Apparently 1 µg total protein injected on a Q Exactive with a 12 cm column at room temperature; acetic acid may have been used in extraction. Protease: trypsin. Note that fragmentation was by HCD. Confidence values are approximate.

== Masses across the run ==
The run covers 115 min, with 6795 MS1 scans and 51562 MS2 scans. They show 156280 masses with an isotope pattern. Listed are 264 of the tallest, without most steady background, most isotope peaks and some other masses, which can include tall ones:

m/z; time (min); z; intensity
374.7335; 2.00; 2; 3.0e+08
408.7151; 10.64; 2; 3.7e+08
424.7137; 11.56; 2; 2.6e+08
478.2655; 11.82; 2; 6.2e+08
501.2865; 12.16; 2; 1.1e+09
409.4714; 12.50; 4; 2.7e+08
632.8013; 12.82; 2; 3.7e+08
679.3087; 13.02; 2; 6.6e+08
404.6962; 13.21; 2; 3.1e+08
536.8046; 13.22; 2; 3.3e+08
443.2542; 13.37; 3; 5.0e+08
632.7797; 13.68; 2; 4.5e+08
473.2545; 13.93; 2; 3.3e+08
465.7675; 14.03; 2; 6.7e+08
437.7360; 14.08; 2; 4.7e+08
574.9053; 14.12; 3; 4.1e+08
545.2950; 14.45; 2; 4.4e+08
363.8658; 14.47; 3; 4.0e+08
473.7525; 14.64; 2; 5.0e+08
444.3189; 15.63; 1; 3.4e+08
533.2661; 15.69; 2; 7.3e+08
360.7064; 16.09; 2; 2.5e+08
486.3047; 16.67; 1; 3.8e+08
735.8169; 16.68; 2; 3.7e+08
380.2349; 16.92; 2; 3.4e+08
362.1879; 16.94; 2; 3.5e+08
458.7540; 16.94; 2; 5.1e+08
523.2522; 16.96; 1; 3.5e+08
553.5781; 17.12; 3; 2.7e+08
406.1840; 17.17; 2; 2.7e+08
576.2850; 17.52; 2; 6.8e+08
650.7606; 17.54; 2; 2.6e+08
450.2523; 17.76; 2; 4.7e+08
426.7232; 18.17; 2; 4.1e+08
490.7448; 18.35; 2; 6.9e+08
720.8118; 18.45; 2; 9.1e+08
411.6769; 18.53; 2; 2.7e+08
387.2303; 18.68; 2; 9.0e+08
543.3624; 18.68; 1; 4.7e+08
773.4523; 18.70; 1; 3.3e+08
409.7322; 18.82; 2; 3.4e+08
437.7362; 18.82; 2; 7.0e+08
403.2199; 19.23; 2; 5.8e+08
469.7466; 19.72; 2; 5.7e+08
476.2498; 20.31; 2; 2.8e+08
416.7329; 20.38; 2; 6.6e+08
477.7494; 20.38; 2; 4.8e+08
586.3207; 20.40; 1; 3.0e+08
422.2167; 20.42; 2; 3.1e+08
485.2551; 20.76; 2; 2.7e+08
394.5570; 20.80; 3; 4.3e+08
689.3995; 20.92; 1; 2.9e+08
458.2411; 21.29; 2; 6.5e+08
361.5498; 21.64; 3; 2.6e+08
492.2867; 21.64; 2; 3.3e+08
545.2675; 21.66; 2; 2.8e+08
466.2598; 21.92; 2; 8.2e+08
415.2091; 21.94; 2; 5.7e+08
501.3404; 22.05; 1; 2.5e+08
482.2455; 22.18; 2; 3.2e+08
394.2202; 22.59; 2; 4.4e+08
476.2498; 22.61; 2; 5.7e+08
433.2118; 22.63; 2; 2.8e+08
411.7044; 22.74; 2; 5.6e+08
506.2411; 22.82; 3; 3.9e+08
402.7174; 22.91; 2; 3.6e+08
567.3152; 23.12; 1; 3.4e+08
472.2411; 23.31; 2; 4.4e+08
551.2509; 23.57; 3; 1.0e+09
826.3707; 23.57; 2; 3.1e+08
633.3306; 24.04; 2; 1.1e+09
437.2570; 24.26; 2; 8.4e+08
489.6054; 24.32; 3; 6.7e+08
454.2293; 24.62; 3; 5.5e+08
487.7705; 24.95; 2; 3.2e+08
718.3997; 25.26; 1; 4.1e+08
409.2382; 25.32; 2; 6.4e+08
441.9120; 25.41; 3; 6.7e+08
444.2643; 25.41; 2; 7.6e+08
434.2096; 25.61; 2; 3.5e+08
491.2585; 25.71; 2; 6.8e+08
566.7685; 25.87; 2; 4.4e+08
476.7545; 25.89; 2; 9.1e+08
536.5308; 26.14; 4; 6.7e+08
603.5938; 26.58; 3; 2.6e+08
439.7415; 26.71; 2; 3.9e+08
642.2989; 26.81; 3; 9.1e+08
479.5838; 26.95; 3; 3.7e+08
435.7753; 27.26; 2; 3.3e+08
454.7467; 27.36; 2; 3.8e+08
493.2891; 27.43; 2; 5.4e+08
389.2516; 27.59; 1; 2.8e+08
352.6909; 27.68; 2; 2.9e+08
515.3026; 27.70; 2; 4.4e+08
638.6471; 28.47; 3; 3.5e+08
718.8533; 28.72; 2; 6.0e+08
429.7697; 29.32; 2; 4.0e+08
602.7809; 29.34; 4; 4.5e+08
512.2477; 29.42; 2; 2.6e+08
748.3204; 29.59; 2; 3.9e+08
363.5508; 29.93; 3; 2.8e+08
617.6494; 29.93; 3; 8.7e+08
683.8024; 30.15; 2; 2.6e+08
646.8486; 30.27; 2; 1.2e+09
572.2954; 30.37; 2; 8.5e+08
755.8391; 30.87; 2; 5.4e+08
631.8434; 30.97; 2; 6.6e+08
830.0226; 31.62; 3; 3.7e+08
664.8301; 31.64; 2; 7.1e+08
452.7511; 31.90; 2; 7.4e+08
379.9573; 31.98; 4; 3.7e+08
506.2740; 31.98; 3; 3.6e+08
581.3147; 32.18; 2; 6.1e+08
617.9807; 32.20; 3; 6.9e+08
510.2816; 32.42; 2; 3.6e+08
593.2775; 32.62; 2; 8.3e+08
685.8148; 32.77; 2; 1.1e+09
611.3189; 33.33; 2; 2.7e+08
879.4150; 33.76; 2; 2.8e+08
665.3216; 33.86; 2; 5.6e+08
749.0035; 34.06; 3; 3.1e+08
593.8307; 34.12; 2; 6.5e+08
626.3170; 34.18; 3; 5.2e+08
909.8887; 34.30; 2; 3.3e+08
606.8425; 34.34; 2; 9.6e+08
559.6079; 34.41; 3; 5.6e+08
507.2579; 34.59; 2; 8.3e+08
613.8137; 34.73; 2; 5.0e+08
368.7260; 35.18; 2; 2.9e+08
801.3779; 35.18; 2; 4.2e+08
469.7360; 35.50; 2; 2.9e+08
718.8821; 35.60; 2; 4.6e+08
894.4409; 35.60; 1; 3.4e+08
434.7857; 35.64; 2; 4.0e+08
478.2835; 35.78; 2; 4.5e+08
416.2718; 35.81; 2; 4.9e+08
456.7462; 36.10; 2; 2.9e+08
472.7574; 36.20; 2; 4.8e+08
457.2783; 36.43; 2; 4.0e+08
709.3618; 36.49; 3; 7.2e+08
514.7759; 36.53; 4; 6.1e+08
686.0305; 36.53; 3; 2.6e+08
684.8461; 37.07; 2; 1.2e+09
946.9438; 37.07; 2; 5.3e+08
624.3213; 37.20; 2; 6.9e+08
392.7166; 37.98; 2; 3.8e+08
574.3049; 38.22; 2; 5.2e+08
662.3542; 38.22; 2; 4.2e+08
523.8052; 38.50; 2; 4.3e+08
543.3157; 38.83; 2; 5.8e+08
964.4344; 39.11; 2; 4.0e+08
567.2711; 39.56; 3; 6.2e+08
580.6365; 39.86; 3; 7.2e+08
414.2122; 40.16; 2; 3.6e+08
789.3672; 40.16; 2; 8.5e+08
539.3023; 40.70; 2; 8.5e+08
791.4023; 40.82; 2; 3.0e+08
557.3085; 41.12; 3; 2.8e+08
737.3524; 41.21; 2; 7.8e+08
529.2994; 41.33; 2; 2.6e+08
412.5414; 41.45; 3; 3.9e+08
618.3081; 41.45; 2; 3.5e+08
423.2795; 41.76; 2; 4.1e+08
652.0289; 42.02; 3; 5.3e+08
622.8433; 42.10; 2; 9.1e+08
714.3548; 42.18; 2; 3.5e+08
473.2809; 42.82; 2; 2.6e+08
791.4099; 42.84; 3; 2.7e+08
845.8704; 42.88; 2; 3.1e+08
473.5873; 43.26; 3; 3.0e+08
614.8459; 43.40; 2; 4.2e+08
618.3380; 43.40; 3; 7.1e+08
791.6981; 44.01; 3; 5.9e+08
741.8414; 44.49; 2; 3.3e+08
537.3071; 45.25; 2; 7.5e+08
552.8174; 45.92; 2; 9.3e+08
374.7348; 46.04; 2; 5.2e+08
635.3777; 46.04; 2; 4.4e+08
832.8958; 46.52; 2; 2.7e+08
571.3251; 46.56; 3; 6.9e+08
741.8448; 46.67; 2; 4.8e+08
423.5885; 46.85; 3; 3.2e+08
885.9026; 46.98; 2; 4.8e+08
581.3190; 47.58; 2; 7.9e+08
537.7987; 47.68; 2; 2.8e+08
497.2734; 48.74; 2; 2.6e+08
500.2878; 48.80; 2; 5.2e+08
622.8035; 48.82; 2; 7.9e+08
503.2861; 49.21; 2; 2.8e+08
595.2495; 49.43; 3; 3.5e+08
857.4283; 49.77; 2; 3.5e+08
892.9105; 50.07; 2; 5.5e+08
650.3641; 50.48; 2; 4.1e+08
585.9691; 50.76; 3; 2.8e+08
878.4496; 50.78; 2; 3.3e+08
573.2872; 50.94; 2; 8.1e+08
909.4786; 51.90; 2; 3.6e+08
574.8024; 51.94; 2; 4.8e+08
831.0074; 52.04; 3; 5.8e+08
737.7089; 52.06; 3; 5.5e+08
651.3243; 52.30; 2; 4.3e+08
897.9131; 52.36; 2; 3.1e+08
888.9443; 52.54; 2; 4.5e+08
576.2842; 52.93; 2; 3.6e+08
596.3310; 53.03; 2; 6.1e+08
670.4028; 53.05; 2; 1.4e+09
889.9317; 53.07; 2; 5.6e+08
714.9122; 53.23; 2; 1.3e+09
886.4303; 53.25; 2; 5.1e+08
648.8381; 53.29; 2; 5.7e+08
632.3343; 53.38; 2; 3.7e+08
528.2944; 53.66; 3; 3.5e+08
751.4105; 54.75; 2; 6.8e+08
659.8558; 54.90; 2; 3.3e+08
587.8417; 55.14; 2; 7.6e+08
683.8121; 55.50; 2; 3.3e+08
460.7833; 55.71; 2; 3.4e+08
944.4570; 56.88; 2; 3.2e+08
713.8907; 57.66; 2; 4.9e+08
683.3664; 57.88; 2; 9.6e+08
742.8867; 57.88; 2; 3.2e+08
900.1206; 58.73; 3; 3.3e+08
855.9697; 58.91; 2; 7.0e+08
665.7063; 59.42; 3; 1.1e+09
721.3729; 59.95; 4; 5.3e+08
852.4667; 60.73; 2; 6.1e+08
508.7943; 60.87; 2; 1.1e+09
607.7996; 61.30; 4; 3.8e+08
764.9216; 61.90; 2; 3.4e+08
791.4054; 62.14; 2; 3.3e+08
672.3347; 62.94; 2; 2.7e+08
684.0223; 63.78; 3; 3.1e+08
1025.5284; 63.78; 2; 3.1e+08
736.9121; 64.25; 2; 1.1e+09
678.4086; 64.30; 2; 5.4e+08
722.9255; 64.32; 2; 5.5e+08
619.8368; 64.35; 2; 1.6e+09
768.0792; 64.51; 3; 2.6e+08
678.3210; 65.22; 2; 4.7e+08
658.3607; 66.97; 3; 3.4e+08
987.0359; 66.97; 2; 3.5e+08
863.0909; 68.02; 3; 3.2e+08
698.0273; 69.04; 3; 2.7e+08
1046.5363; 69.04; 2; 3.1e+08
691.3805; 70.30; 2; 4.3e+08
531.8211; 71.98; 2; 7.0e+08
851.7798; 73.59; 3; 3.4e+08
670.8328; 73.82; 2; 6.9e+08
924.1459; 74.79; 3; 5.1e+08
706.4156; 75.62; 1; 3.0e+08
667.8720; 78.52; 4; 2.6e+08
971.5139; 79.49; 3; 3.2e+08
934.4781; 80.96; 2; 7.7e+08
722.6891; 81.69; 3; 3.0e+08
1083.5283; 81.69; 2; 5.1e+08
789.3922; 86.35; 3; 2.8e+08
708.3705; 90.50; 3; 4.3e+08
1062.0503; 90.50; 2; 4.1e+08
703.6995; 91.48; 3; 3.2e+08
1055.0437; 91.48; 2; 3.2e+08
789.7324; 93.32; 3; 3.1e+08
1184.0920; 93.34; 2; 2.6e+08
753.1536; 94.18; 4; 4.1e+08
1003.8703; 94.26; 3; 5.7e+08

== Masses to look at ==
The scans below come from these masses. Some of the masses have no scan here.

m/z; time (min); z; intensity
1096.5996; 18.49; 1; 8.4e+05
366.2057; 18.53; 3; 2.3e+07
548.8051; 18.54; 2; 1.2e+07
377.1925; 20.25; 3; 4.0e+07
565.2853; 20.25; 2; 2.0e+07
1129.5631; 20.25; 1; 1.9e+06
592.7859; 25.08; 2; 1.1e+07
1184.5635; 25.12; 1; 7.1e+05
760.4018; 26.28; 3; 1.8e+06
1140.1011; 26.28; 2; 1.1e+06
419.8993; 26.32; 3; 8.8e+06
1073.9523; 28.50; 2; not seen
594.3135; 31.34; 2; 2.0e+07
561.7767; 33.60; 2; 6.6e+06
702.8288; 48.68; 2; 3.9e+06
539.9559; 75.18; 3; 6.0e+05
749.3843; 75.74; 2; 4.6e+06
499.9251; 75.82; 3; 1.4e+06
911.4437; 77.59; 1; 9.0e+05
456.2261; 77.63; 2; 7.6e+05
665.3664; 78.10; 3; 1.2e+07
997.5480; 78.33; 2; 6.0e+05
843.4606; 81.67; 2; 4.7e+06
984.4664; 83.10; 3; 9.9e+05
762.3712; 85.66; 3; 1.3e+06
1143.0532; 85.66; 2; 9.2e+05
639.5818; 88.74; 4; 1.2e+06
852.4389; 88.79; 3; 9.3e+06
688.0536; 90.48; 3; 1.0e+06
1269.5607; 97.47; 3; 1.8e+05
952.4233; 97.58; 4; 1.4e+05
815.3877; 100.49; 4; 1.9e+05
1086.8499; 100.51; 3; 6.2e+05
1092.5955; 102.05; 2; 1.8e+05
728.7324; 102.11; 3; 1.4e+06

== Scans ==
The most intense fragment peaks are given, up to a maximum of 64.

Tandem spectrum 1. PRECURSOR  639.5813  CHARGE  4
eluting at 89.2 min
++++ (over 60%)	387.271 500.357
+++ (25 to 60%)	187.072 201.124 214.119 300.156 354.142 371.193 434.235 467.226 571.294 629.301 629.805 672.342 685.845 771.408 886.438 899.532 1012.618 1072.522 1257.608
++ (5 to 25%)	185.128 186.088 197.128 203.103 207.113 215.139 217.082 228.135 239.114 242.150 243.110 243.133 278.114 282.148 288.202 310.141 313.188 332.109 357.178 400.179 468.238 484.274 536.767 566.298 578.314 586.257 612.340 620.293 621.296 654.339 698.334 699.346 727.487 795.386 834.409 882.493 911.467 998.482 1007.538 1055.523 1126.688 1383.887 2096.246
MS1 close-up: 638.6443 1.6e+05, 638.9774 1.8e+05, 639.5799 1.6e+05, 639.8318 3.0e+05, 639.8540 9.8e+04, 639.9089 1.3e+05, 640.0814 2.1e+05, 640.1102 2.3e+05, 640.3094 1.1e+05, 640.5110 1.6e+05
Interpreted peaks:
434.235  y4+
571.294  y5+ +H
672.342  y6+ +T
771.408  y7+ +V
886.438  y8+ +D
1072.522  y9+ +W
536.767  y9++
1257.608  y11+ +GQ
629.301  y11++
685.845  y12++ +I
187.072  b2+ +DA
300.156  b3+ +L
371.193  b4+ +A
484.274  b5+ +L
612.340  b6+ +Q
654.339  y6-H2O+
620.293  y11-H2O++
282.148  b3-H2O+
313.188  ALQ internal
629.805  y11++ M+1
Best candidate: DALALQIANQFIGQWDVTHATSR
Conf.: very strong
Other possibilities: nothing close

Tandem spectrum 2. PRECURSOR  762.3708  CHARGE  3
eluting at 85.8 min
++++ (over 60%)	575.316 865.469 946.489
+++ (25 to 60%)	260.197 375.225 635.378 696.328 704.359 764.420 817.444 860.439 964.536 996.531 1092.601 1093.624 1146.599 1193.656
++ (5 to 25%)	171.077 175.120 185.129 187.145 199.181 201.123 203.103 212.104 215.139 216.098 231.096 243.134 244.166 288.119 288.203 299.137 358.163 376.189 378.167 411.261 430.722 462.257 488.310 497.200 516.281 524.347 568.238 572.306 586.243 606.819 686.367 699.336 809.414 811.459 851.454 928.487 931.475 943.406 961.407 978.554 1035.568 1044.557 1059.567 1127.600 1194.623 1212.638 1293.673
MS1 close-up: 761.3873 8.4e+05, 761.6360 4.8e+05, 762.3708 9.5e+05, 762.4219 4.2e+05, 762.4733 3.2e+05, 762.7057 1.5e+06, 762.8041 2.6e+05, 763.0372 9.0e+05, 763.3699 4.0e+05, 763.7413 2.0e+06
Interpreted peaks:
260.197  y2+ +LK
375.225  y3+ +D
488.310  y4+ +I
635.378  y5+ +F
764.420  y6+ +E
865.469  y7+ +T
978.554  y8+ +L
1035.568  y9+ +G
1092.601  y10+ +G
216.098  b3+ +GGT
961.407  b10+
299.137  b4-H2O+
586.243  b7-H2O+
699.336  b8-H2O+
943.406  b10-H2O+
288.119  SEA internal
358.163  LED internal
376.189  FID internal
378.167  TEF internal
Best candidate: GGTTSEALEDMTGGLTEFIDLK
Conf.: very strong
Other possibilities: nothing close

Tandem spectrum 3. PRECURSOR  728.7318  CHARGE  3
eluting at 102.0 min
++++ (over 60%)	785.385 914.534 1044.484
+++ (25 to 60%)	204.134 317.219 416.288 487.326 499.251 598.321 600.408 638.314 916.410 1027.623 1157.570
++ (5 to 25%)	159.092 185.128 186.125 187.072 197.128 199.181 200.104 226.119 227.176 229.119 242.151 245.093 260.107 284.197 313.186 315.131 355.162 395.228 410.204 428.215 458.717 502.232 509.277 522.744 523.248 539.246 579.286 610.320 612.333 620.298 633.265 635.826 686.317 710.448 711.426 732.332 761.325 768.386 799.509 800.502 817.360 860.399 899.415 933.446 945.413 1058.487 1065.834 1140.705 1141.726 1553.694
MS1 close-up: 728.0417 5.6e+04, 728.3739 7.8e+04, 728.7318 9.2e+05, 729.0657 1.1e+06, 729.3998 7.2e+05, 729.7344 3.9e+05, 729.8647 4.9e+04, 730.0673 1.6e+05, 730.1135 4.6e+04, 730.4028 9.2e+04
Interpreted peaks:
204.134  y2+ +GK
317.219  y3+ +L
416.288  y4+ +V
487.326  y5+ +A
600.408  y6+ +L
799.509  y8+ +AQ
914.534  y9+ +D
1027.623  y10+ +I
1140.705  y11+ +L
197.128  b2+ +VP
509.277  b5+ +SPQ
638.314  b6+ +E
785.385  b7+ +F
1044.484  b9+ +MQ
1157.570  b10+ +L
186.125  y2-H2O+
620.298  b6-H2O+
610.320  a6+
185.128  LA internal
187.072  DA internal
199.181  LI-CO internal
200.104  AQ internal
226.119  PQ internal
227.176  LI internal
229.119  ID internal
242.151  QL internal
260.107  MQ internal
284.197  LAV internal
313.186  AQL internal
315.131  DAQ internal
355.162  PQE internal
410.204  PSPQ internal
428.215  IDAQ internal
502.232  PQEF internal
539.246  PSPQE internal
686.317  PSPQEF internal
Best candidate: VPSPQEFMQLIDAQLAVLGK
Conf.: very strong
Other possibilities: nothing close

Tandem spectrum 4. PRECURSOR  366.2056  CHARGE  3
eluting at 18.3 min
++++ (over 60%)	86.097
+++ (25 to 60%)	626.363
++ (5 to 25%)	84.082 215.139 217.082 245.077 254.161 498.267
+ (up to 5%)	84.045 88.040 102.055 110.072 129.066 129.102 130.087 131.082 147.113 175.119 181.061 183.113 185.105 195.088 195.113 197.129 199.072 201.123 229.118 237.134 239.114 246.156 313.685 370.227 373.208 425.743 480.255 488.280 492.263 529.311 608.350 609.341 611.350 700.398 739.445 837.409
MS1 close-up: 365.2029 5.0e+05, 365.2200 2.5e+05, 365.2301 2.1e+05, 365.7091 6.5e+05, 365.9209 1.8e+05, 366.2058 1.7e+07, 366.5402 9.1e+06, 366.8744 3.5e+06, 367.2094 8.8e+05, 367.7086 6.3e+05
Interpreted peaks:
147.113  y1+ +K
373.208  y3+ +PE
529.311  y4+ +R
626.363  y5+ +P
313.685  y5++
739.445  y6+ +I
370.227  y6++
492.263  y8++ +DE
229.118  b2+ +ID
129.102  y1-H2O+
130.087  y1-NH3+
608.350  y5-H2O+
609.341  y5-NH3+
425.743  y7-H2O++
201.123  a2+
217.082  DE-CO internal
245.077  DE internal
254.161  PR internal
480.255  PRPE internal
84.045  imm E-H2O
84.082  imm K-NH3
86.097  imm L/I
88.040  imm D
102.055  imm E
Best candidate: IDEIPRPEK
Conf.: very strong
Other possibilities: nothing close

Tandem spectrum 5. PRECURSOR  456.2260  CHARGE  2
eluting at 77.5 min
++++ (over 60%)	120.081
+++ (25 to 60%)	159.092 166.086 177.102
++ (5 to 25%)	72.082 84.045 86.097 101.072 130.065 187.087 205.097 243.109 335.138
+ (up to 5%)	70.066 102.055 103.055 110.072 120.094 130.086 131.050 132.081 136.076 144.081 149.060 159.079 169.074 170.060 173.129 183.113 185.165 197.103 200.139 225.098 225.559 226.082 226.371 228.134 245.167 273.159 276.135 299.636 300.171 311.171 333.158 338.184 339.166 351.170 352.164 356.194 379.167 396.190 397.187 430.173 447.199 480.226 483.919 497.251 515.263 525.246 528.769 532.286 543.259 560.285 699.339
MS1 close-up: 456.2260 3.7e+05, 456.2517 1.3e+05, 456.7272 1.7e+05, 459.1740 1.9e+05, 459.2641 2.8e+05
Interpreted peaks:
166.086  y1+ +F
352.164  y2+ +W
205.097  b2+ +GF
333.158  b3+ +Q
447.199  b4+ +N
560.285  b5+ +L
187.087  b2-H2O+
430.173  b4-NH3+
543.259  b5-NH3+
177.102  a2+
532.286  a5+
200.139  NL-CO internal
228.134  NL internal
243.109  QN internal
276.135  FQ internal
300.171  LW internal
356.194  QNL internal
84.045  imm Q-NH3
86.097  imm L/I
101.072  imm Q
120.081  imm F
159.092  imm W
Best candidate: GFQNLWF
Conf.: strong
Other possibilities: nothing close

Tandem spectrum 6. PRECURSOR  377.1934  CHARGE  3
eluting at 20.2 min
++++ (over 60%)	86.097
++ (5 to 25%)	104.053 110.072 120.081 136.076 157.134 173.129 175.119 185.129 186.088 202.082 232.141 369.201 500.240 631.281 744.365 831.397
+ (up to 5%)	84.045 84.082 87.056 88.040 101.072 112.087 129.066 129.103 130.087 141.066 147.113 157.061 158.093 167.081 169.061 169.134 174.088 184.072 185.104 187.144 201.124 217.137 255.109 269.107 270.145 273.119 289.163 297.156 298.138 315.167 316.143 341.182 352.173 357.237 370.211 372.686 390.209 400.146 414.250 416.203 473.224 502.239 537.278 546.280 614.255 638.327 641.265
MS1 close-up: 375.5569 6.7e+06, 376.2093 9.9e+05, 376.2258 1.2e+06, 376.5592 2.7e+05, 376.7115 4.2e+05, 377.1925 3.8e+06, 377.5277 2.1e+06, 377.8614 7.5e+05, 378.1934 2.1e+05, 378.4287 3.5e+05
Interpreted peaks:
175.119  y1+ +R
232.141  y2+ +G
369.201  y3+ +H
185.104  y3++
500.240  y4+ +M
631.281  y5+ +M
316.143  y5++
744.365  y6+ +L
372.686  y6++
831.397  y7+ +S
416.203  y7++
473.224  y8++ +N
185.129  b2+ +LA
158.093  y1-NH3+
352.173  y3-NH3+
614.255  y5-NH3+
157.134  a2+
173.129  SL-CO internal
174.088  NS-CO internal
184.072  NS-H2O internal
186.088  AN internal
201.124  SL internal
202.082  NS internal
255.109  ANS-H2O internal
269.107  MH internal
273.119  ANS internal
297.156  NSL-H2O internal
315.167  NSL internal
400.146  MMH internal
86.097  imm L/I
87.056  imm N
104.053  imm M
110.072  imm H
112.087  imm R-NH3
Best candidate: LANSLMMHGR
Conf.: very strong
Other possibilities: nothing close

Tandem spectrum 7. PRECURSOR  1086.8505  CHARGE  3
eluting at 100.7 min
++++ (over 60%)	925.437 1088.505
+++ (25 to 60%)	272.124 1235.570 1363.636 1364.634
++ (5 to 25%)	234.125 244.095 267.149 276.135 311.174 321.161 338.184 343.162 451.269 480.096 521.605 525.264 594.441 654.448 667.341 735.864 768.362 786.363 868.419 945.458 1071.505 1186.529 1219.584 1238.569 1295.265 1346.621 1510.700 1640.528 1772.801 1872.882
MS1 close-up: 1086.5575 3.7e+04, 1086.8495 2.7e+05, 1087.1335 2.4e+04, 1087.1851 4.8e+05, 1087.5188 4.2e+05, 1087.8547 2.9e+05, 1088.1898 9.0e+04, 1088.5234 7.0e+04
Interpreted peaks:
338.184  y2+ +YR
451.269  y3+ +L
667.341  y5+ +SE
868.419  y7+ +SN
925.437  y8+ +G
1088.505  y9+ +Y
1235.570  y10+ +F
1363.636  y11+ +Q
1510.700  y12+ +F
1872.882  y15+ +TNF
272.124  b3+ +DGV
343.162  b4+ +A
786.363  b8+
321.161  y2-NH3+
1346.621  y11-NH3+
525.264  b6-H2O+
768.362  b8-H2O+
244.095  NE internal
276.135  FQ internal
1364.634  y11+ M+1
Best candidate: DGVASLNEGTLESLTNFFQFYGSNSELYR
Conf.: strong
Other possibilities: nothing close

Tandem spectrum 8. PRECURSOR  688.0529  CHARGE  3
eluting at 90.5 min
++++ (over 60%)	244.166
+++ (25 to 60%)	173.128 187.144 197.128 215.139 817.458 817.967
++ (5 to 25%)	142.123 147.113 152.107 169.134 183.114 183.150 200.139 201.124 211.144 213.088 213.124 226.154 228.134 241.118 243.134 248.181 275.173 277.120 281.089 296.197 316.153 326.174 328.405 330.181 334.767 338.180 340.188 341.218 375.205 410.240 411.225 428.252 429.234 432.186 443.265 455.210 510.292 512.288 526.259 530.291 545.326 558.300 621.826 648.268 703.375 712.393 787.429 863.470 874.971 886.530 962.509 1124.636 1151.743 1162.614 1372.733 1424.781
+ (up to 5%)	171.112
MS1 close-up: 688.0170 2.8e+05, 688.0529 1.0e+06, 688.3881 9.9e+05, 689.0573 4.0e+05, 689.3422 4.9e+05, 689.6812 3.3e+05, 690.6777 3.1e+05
Interpreted peaks:
147.113  y1+ +K
244.166  y2+ +P
545.326  y5+ +TSI
886.530  y8+ +VLE
512.288  y9++ +H
1124.636  y10+ +T
712.393  y13++ +EAV
817.458  y15++ +PI
874.971  y16++ +D
215.139  b2+ +LT
429.234  b4+ +VD
226.154  y2-H2O+
703.375  y13-H2O++
197.128  b2-H2O+
296.197  b3-H2O+
411.225  b4-H2O+
187.144  a2+
171.112  AV internal
173.128  TV-CO internal
183.114  TV-H2O internal
183.150  PI-CO internal
201.124  TV internal
211.144  PI internal
213.088  DP internal
243.134  IE internal
316.153  TVD internal
326.174  DPI internal
338.180  VTH internal
340.188  PIE internal
455.210  DPIE internal
510.292  PIEAV internal
Best candidate: LTVDPIEAVTHVLETSIPK
Conf.: very strong
Other possibilities: nothing close

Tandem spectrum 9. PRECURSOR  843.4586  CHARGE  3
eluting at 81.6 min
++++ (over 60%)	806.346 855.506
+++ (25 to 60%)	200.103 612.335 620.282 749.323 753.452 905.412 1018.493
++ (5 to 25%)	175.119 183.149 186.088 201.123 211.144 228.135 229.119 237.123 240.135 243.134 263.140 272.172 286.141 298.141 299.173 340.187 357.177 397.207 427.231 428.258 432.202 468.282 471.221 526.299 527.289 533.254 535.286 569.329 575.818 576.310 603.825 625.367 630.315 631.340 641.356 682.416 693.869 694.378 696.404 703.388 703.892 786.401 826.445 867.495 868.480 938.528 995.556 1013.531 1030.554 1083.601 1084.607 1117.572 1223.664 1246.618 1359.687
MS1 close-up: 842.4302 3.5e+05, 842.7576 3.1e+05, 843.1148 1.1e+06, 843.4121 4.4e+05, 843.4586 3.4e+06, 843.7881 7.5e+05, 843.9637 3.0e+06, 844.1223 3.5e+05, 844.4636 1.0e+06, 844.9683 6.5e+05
Interpreted peaks:
175.119  y1+ +R
855.506  y8+
428.258  y8++
1083.601  y10+ +DI
630.315  b6+
826.445  b8+ +PV
786.401  y15-NH3++
1084.607  y10+ M+1
Best candidate: TPFGQVPVLSVDGFDIPQSAAIIR via the M+1 peak
Conf.: weak
Other possibilities: nothing close

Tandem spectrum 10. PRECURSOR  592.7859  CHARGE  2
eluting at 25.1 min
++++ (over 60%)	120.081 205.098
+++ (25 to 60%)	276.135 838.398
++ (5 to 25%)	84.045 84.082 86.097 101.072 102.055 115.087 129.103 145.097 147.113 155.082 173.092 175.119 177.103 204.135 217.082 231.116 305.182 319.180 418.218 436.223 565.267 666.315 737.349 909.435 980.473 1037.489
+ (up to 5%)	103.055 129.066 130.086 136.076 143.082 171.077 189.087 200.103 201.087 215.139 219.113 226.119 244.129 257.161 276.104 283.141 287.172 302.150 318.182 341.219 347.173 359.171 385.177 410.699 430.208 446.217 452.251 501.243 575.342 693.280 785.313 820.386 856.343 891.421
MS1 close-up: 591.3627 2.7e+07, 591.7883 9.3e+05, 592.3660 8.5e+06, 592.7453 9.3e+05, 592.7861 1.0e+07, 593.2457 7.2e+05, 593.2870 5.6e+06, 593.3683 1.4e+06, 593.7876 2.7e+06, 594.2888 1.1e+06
Interpreted peaks:
147.113  y1+ +K
204.135  y2+ +G
305.182  y3+ +T
436.223  y4+ +M
565.267  y5+ +E
666.315  y6+ +T
737.349  y7+ +A
838.398  y8+ +T
909.435  y9+ +A
980.473  y10+ +A
1037.489  y11+ +G
205.098  b2+ +FG
276.135  b3+ +A
347.173  b4+ +A
129.103  y1-H2O+
130.086  y1-NH3+
287.172  y3-H2O+
820.386  y8-H2O+
410.699  y8-H2O++
891.421  y9-H2O+
446.217  y9-H2O++
430.208  b5-H2O+
501.243  b6-H2O+
177.103  a2+
101.072  GA-CO internal
115.087  AA-CO internal
129.066  GA internal
143.082  AA internal
145.097  AT-CO internal
155.082  AT-H2O internal
173.092  AT internal
200.103  GAA internal
226.119  AAT-H2O internal
244.129  AAT internal
84.045  imm E-H2O
84.082  imm K-NH3
102.055  imm E
120.081  imm F
Best candidate: FGAATATEMTGK
Conf.: very strong
Other possibilities: nothing close

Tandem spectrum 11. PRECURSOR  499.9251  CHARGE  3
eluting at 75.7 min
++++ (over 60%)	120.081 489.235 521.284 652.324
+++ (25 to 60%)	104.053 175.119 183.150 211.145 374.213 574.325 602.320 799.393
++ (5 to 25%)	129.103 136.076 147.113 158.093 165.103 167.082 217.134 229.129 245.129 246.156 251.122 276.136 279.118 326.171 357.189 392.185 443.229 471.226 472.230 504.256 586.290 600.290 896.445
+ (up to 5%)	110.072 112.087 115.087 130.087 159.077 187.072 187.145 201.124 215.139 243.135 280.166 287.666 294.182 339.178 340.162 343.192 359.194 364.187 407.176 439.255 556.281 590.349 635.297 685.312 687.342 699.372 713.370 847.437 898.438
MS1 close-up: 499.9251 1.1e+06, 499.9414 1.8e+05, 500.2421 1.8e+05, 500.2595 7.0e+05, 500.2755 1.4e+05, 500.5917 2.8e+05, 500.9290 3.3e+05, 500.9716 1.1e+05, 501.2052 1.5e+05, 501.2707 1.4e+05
Interpreted peaks:
175.119  y1+ +R
246.156  y2+ +A
521.284  y4+ +FQ
652.324  y5+ +M
799.393  y6+ +F
896.445  y7+ +P
211.145  b2+ +PL
489.235  b4+ +YD
602.320  b5+ +I
699.372  b6+ +P
158.093  y1-NH3+
229.129  y2-NH3+
357.189  y3-NH3+
504.256  y4-NH3+
635.297  y5-NH3+
471.226  b4-H2O+
183.150  a2+
574.325  a5+
217.134  PF-CO internal
245.129  PF internal
251.122  FM-CO internal
276.136  FQ internal
279.118  FM internal
326.171  DIP internal
392.185  LYD internal
407.176  MFQ internal
104.053  imm M
112.087  imm R-NH3
120.081  imm F
136.076  imm Y
Best candidate: PLYDIPFMFQAR
Conf.: very strong
Other possibilities: nothing close

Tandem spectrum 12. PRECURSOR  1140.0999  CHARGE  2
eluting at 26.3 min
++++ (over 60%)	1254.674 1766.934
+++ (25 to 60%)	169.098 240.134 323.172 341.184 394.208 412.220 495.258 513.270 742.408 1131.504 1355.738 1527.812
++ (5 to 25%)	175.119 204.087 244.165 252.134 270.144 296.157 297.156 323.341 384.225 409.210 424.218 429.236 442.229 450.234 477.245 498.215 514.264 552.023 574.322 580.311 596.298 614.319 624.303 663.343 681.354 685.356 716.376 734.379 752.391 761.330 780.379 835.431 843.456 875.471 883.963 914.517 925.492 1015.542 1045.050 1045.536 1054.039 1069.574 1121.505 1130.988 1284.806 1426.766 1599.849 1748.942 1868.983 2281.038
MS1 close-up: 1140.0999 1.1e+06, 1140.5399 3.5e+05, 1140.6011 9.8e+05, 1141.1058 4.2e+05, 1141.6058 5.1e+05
Interpreted peaks:
244.165  y2+ +PK
574.322  y6+
742.408  y8+ +PA
843.456  y9+ +T
1015.542  y11+ +TA
1254.674  y14+ +PAA
1355.738  y15+ +T
1426.766  y16+ +A
1527.812  y17+ +T
835.431  y19++ +AA
1766.934  y20+ +P
883.963  y20++
1054.039  y24++
270.144  b3+ +ATP
341.184  b4+ +A
412.220  b5+ +A
513.270  b6+ +T
681.354  b8+ +PA
752.391  b9+ +A
384.225  y4-H2O+
1748.942  y20-H2O+
875.471  y20-NH3++
925.492  y21-H2O++
1045.050  y24-H2O++
1045.536  y24-NH3++
252.134  b3-H2O+
323.172  b4-H2O+
394.208  b5-H2O+
495.258  b6-H2O+
663.343  b8-H2O+
734.379  b9-H2O+
169.098  PA internal
240.134  PAA internal
Best candidate: ATPAATPAATATPAATATPAATGTPK
Conf.: very strong
Other possibilities: nothing close

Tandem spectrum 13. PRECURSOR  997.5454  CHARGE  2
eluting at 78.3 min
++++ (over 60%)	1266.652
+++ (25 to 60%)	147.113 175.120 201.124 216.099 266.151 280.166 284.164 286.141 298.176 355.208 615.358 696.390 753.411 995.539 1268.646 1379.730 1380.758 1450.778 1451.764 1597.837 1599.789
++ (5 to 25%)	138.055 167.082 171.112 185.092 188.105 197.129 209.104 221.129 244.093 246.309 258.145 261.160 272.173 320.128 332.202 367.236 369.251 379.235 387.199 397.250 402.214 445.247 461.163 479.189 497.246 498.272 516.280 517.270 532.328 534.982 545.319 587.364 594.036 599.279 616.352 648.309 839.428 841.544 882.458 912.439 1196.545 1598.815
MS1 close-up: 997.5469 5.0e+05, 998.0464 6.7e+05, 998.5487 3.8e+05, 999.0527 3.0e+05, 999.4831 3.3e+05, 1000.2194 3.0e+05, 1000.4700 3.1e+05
Interpreted peaks:
147.113  y1+ +K
355.208  y3+ +AH
696.390  y6+ +PML
753.411  y7+ +G
882.458  y8+ +E
995.539  y9+ +I
498.272  y9++
1266.652  y12+ +GDV
1379.730  y13+ +I
1450.778  y14+ +A
1597.837  y15+ +F
197.129  b2+ +VP
284.164  b3+ +S
397.250  b4+ +I
615.358  b6+ +FA
266.151  b3-H2O+
379.235  b4-H2O+
369.251  a4+
280.166  PSI-H2O internal
286.141  IGD internal
298.176  PSI internal
445.247  PSIF internal
516.280  PSIFA internal
Best candidate: VPSIFAIGDVIEGPMLAHK
Conf.: very strong
Other possibilities: nothing close

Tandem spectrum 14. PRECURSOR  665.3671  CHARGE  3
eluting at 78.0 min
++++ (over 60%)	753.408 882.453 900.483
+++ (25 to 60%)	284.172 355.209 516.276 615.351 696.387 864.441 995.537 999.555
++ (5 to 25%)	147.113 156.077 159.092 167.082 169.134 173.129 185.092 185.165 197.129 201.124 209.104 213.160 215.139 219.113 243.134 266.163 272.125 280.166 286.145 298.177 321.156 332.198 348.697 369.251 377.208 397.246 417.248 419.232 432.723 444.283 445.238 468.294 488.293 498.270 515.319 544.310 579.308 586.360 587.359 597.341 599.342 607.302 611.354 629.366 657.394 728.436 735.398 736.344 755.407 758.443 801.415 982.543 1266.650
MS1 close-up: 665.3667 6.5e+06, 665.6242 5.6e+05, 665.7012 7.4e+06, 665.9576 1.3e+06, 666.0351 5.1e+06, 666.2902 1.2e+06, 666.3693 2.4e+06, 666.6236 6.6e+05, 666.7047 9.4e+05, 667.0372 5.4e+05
Same neutral mass as scan 13, at another charge and at about the same time. Shared peaks include that scan's y1+, y3+, y6+, y7+, y8+, y9+, y9++ and y12+.
Interpreted peaks:
147.113  y1+ +K
284.172  y2+ +H
355.209  y3+ +A
468.294  y4+ +L
696.387  y6+ +PM
348.697  y6++
753.408  y7+ +G
377.208  y7++
882.453  y8+ +E
995.537  y9+ +I
498.270  y9++
1266.650  y12+ +GDV
197.129  b2+ +VP
397.246  b4+ +SI
544.310  b5+ +F
615.351  b6+ +A
728.436  b7+ +I
900.483  b9+ +GD
999.555  b10+ +V
266.163  y2-H2O+
864.441  y8-H2O+
432.723  y8-H2O++
597.341  b6-H2O+
169.134  a2+
369.251  a4+
587.359  a6+
167.082  PS-H2O internal
173.129  SI-CO internal
185.092  PS internal
185.165  VI-CO internal
201.124  SI internal
209.104  AH internal
213.160  VI internal
215.139  IE-CO internal
219.113  FA internal
243.134  IE internal
272.125  GDV internal
280.166  PSI-H2O internal
298.177  PSI internal
332.198  IFA internal
419.232  SIFA internal
629.366  PSIFAI internal
Best candidate: VPSIFAIGDVIEGPMLAHK
Conf.: strong
Other possibilities: nothing close

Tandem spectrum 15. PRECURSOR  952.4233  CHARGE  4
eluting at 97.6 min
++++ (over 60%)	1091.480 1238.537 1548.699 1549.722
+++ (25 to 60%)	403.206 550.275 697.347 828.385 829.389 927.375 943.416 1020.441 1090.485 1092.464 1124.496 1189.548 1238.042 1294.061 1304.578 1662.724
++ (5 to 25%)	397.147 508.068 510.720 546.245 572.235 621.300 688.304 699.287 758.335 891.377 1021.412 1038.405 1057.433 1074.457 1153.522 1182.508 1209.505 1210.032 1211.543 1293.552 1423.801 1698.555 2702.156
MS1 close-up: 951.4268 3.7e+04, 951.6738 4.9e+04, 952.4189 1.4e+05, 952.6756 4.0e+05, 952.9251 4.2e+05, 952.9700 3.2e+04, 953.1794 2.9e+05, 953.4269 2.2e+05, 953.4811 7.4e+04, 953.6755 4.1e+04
Interpreted peaks:
403.206  y5+
550.275  y6+ +F
697.347  y7+ +F
828.385  y8+ +M
943.416  y9+ +D
1090.485  y10+ +F
1189.548  y11+ +V
1304.578  y12+ +D
1548.699  y14+ +PF
1662.724  y15+ +N
1209.505  y24++
1238.042  y25++ +G
891.377  b8+
1020.441  b9+ +E
1091.480  b10+ +A
1293.552  y26-NH3++
688.304  b6-NH3+
1074.457  b10-NH3+
1238.537  y25++ M+1
1294.061  y26-NH3++ M+1
Best candidate: QIYDQGGEEALQGGGGGGEGFHNPFDVFDMFFGGGGR
Conf.: strong
Other possibilities: nothing close

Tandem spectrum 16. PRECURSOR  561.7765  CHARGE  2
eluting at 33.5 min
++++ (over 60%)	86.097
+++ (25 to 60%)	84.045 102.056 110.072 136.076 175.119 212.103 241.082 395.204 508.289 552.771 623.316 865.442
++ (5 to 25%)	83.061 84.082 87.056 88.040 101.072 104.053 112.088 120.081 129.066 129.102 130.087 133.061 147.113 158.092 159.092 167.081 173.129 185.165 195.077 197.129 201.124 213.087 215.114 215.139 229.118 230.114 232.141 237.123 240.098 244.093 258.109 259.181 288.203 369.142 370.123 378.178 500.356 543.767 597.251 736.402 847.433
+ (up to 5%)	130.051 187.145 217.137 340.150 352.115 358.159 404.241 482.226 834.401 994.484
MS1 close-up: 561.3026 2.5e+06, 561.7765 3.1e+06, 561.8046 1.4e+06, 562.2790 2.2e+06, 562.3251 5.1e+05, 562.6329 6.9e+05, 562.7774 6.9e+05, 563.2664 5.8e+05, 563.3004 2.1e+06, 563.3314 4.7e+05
Interpreted peaks:
175.119  y1+ +R
232.141  y2+ +G
395.204  y3+ +Y
508.289  y4+ +L
623.316  y5+ +D
736.402  y6+ +L
865.442  y7+ +E
994.484  y8+ +E
258.109  b2+ +QE
158.092  y1-NH3+
215.114  y2-NH3+
378.178  y3-NH3+
847.433  y7-H2O+
240.098  b2-H2O+
241.082  b2-NH3+
369.142  b3-H2O+
370.123  b3-NH3+
482.226  b4-H2O+
597.251  b5-H2O+
101.072  a1+
230.114  a2+
552.771  prec-H2O++
201.124  LD-CO internal
229.118  LD internal
340.150  ELD-H2O internal
358.159  ELD internal
84.045  imm E-H2O
86.097  imm L/I
88.040  imm D
102.056  imm E
112.088  imm R-NH3
136.076  imm Y
Best candidate: QEELDLYGR
Conf.: very strong
Other possibilities: nothing close

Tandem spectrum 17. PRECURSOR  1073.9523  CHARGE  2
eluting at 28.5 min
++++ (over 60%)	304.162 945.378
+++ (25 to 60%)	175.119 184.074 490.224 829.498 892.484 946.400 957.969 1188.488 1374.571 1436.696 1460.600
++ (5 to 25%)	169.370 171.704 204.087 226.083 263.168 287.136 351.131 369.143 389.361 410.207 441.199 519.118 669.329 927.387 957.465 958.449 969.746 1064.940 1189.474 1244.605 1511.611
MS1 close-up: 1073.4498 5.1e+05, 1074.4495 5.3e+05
Interpreted peaks:
175.119  y1+ +R
304.162  y2+ +E
490.224  y4+ +AD
945.378  y8+
1188.488  y10+ +NE
1374.571  y11+ +W
1511.611  y12+ +H
287.136  b3+ +TGQ
927.387  y8-H2O+
1064.940  prec-NH3++
Best candidate: TGQFNSHWNEPENDADER via the M+1 peak
Conf.: strong
Other possibilities: nothing close

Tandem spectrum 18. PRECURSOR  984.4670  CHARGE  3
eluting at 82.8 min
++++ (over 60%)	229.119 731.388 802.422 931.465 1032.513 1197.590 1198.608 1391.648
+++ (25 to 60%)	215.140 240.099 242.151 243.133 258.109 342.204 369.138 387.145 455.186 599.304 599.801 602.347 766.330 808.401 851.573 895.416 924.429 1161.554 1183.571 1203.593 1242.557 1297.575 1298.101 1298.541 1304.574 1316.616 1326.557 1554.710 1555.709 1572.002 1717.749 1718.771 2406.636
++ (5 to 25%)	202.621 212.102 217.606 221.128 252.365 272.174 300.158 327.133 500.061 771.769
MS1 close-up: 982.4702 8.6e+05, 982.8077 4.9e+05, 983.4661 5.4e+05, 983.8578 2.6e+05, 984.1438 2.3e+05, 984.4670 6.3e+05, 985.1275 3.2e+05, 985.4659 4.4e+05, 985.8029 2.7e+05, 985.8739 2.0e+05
Interpreted peaks: nothing assigned
Best candidate: not identified

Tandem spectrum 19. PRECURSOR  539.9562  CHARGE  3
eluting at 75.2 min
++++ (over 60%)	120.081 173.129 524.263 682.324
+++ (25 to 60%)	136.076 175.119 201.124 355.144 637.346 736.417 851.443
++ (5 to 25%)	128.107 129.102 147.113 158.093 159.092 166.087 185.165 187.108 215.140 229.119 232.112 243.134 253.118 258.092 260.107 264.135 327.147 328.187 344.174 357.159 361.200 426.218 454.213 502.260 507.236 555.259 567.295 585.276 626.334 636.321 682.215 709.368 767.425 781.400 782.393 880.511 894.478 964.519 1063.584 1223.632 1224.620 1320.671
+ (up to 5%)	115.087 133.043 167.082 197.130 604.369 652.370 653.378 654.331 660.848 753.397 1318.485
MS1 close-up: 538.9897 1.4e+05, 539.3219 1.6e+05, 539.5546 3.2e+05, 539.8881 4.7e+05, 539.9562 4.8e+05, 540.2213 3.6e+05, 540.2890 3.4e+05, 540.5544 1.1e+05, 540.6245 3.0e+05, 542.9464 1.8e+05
Interpreted peaks:
175.119  y1+ +R
361.200  y2+ +W
524.263  y3+ +Y
637.346  y4+ +I
736.417  y5+ +V
851.443  y6+ +D
426.218  y6++
964.519  y7+ +L
1063.584  y8+ +V
1223.632  y9+ +C[Carbamidomethyl]
1320.671  y10+ +P
660.848  y10++
709.368  y11++ +P
201.124  b2+ +TV
555.259  b5+ +PPC[Carbamidomethyl]
654.331  b6+ +V
767.425  b7+ +L
158.093  y1-NH3+
344.174  y2-NH3+
507.236  y3-NH3+
636.321  b6-H2O+
173.129  a2+
626.334  a6+
197.130  VP internal
229.119  LD internal
232.112  C[Carbamidomethyl]V-CO internal
258.092  PC[Carbamidomethyl] internal
260.107  C[Carbamidomethyl]V internal
328.187  VLD internal
355.144  PPC[Carbamidomethyl] internal
357.159  PC[Carbamidomethyl]V internal
454.213  VPPC[Carbamidomethyl] internal
567.295  PPC[Carbamidomethyl]VL internal
585.276  PC[Carbamidomethyl]VLD internal
682.324  PPC[Carbamidomethyl]VLD internal
133.043  imm C(cam)
136.076  imm Y
159.092  imm W
Best candidate: TVPPC[Carbamidomethyl]VLDVIYWR
Conf.: very strong
Other possibilities: nothing close

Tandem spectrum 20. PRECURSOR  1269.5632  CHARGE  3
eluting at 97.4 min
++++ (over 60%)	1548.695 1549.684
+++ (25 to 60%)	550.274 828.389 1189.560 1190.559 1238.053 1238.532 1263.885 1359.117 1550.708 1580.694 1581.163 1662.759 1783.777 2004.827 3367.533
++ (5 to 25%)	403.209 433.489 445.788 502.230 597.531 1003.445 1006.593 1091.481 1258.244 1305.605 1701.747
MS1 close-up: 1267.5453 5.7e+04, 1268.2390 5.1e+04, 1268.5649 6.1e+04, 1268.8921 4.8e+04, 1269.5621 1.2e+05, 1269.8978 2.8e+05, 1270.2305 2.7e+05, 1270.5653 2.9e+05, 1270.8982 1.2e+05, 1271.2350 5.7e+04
Same neutral mass as scan 15, at another charge and at about the same time. The peaks in common include scan 15's b10+, y5+, y6+, y8+, y11+, y14+, y15+ and y25++.
Interpreted peaks:
403.209  y5+
550.274  y6+ +F
828.389  y8+ +MF
1189.560  y11+ +VFD
1548.695  y14+ +PFD
1662.759  y15+ +N
1238.053  y25++
1701.747  y34++
1091.481  b10+
1359.117  b27++
502.230  b4-H2O+
1263.885  prec-NH3+++
1190.559  y11+ M+1
Best candidate: QIYDQGGEEALQGGGGGGEGFHNPFDVFDMFFGGGGR
Conf.: strong
Other possibilities: nothing close

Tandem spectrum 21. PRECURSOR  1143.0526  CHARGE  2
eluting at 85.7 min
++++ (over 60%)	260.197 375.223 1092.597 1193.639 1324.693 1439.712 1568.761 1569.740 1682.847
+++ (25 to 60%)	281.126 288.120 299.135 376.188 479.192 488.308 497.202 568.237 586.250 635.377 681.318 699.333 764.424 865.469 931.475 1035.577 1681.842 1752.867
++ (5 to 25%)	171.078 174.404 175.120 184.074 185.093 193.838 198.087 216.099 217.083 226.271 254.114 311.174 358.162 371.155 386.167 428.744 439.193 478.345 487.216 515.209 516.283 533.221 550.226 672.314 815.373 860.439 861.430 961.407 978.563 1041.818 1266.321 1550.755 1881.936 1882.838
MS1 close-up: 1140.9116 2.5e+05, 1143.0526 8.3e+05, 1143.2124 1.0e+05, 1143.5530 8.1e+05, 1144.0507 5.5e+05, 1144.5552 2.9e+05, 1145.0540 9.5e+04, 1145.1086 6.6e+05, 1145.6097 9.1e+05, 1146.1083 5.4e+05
The same neutral mass as scan 2, at another charge and at about the same time. Recurring here: that scan's y3+, y4+, y5+, y6+, y7+, y8+, y9+ and y10+.
Interpreted peaks:
260.197  y2+ +LK
375.223  y3+ +D
488.308  y4+ +I
635.377  y5+ +F
764.424  y6+ +E
865.469  y7+ +T
978.563  y8+ +L
1035.577  y9+ +G
1092.597  y10+ +G
1193.639  y11+ +T
1324.693  y12+ +M
1439.712  y13+ +D
1568.761  y14+ +E
1681.842  y15+ +L
1752.867  y16+ +A
1881.936  y17+ +E
216.099  b3+ +GGT
533.221  b6+ +TSE
961.407  b10+
1550.755  y14-H2O+
198.087  b3-H2O+
299.135  b4-H2O+
386.167  b5-H2O+
515.209  b6-H2O+
586.250  b7-H2O+
699.333  b8-H2O+
217.083  SE internal
288.120  SEA internal
358.162  LED internal
376.188  FID internal
1682.847  y15+ M+1
Best candidate: GGTTSEALEDMTGGLTEFIDLK
Conf.: very strong
Other possibilities: nothing close

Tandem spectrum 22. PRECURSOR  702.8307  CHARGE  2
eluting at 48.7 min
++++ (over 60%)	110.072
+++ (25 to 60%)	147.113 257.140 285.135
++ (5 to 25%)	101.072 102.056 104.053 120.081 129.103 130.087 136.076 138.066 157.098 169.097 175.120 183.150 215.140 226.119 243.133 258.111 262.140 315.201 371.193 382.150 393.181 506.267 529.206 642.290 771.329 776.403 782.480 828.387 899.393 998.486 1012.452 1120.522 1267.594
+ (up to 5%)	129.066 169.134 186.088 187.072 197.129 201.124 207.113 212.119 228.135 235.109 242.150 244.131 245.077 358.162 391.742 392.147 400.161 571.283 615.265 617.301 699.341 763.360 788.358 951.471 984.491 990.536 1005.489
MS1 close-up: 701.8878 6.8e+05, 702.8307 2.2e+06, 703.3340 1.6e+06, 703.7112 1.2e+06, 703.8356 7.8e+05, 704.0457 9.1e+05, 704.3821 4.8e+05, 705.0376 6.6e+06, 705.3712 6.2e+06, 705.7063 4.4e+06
Interpreted peaks:
147.113  y1+ +K
262.140  y2+ +D
393.181  y3+ +M
506.267  y4+ +I
763.360  y6+ +EQ
1005.489  y8+ +EL
1120.522  y9+ +D
1267.594  y10+ +F
285.135  b2+ +HF
400.161  b3+ +D
529.206  b4+ +E
642.290  b5+ +L
771.329  b6+ +E
899.393  b7+ +Q
129.103  y1-H2O+
130.087  y1-NH3+
244.131  y2-H2O+
617.301  y5-NH3+
382.150  b3-H2O+
257.140  a2+
215.140  EL-CO internal
242.150  QI internal
243.133  EL internal
245.077  DE internal
258.111  EQ internal
358.162  DEL internal
371.193  LEQ internal
392.147  FDE internal
101.072  imm Q
102.056  imm E
104.053  imm M
110.072  imm H
120.081  imm F
Best candidate: HFDELEQIMDK
Conf.: very strong
Other possibilities: nothing close

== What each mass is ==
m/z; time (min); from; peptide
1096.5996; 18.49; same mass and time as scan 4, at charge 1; IDEIPRPEK
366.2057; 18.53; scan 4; IDEIPRPEK
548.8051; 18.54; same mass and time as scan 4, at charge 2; IDEIPRPEK
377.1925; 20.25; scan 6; LANSLMMHGR
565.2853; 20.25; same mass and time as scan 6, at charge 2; LANSLMMHGR
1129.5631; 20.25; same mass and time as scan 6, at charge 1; LANSLMMHGR
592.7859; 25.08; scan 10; FGAATATEMTGK
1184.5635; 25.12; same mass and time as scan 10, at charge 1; FGAATATEMTGK
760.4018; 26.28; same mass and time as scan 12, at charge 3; ATPAATPAATATPAATATPAATGTPK
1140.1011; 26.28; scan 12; ATPAATPAATATPAATATPAATGTPK
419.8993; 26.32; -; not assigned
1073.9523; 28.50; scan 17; TGQFNSHWNEPENDADER via the M+1 peak
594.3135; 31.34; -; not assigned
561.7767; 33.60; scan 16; QEELDLYGR
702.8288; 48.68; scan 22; HFDELEQIMDK
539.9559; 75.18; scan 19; TVPPC[Carbamidomethyl]VLDVIYWR
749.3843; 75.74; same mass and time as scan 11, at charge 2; PLYDIPFMFQAR
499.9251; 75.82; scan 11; PLYDIPFMFQAR
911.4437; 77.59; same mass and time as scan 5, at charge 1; GFQNLWF
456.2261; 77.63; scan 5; GFQNLWF
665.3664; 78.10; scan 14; VPSIFAIGDVIEGPMLAHK
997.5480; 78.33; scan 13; VPSIFAIGDVIEGPMLAHK
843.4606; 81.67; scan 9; TPFGQVPVLSVDGFDIPQSAAIIR via the M+1 peak (uncertain)
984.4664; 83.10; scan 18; not assigned
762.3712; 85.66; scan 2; GGTTSEALEDMTGGLTEFIDLK
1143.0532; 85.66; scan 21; GGTTSEALEDMTGGLTEFIDLK
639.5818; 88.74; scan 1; DALALQIANQFIGQWDVTHATSR
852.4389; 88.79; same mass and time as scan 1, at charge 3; DALALQIANQFIGQWDVTHATSR
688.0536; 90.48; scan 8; LTVDPIEAVTHVLETSIPK
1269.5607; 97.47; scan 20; QIYDQGGEEALQGGGGGGEGFHNPFDVFDMFFGGGGR
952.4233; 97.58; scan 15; QIYDQGGEEALQGGGGGGEGFHNPFDVFDMFFGGGGR
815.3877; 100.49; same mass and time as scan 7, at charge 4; DGVASLNEGTLESLTNFFQFYGSNSELYR
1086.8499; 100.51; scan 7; DGVASLNEGTLESLTNFFQFYGSNSELYR
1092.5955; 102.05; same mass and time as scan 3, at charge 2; VPSPQEFMQLIDAQLAVLGK
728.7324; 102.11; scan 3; VPSPQEFMQLIDAQLAVLGK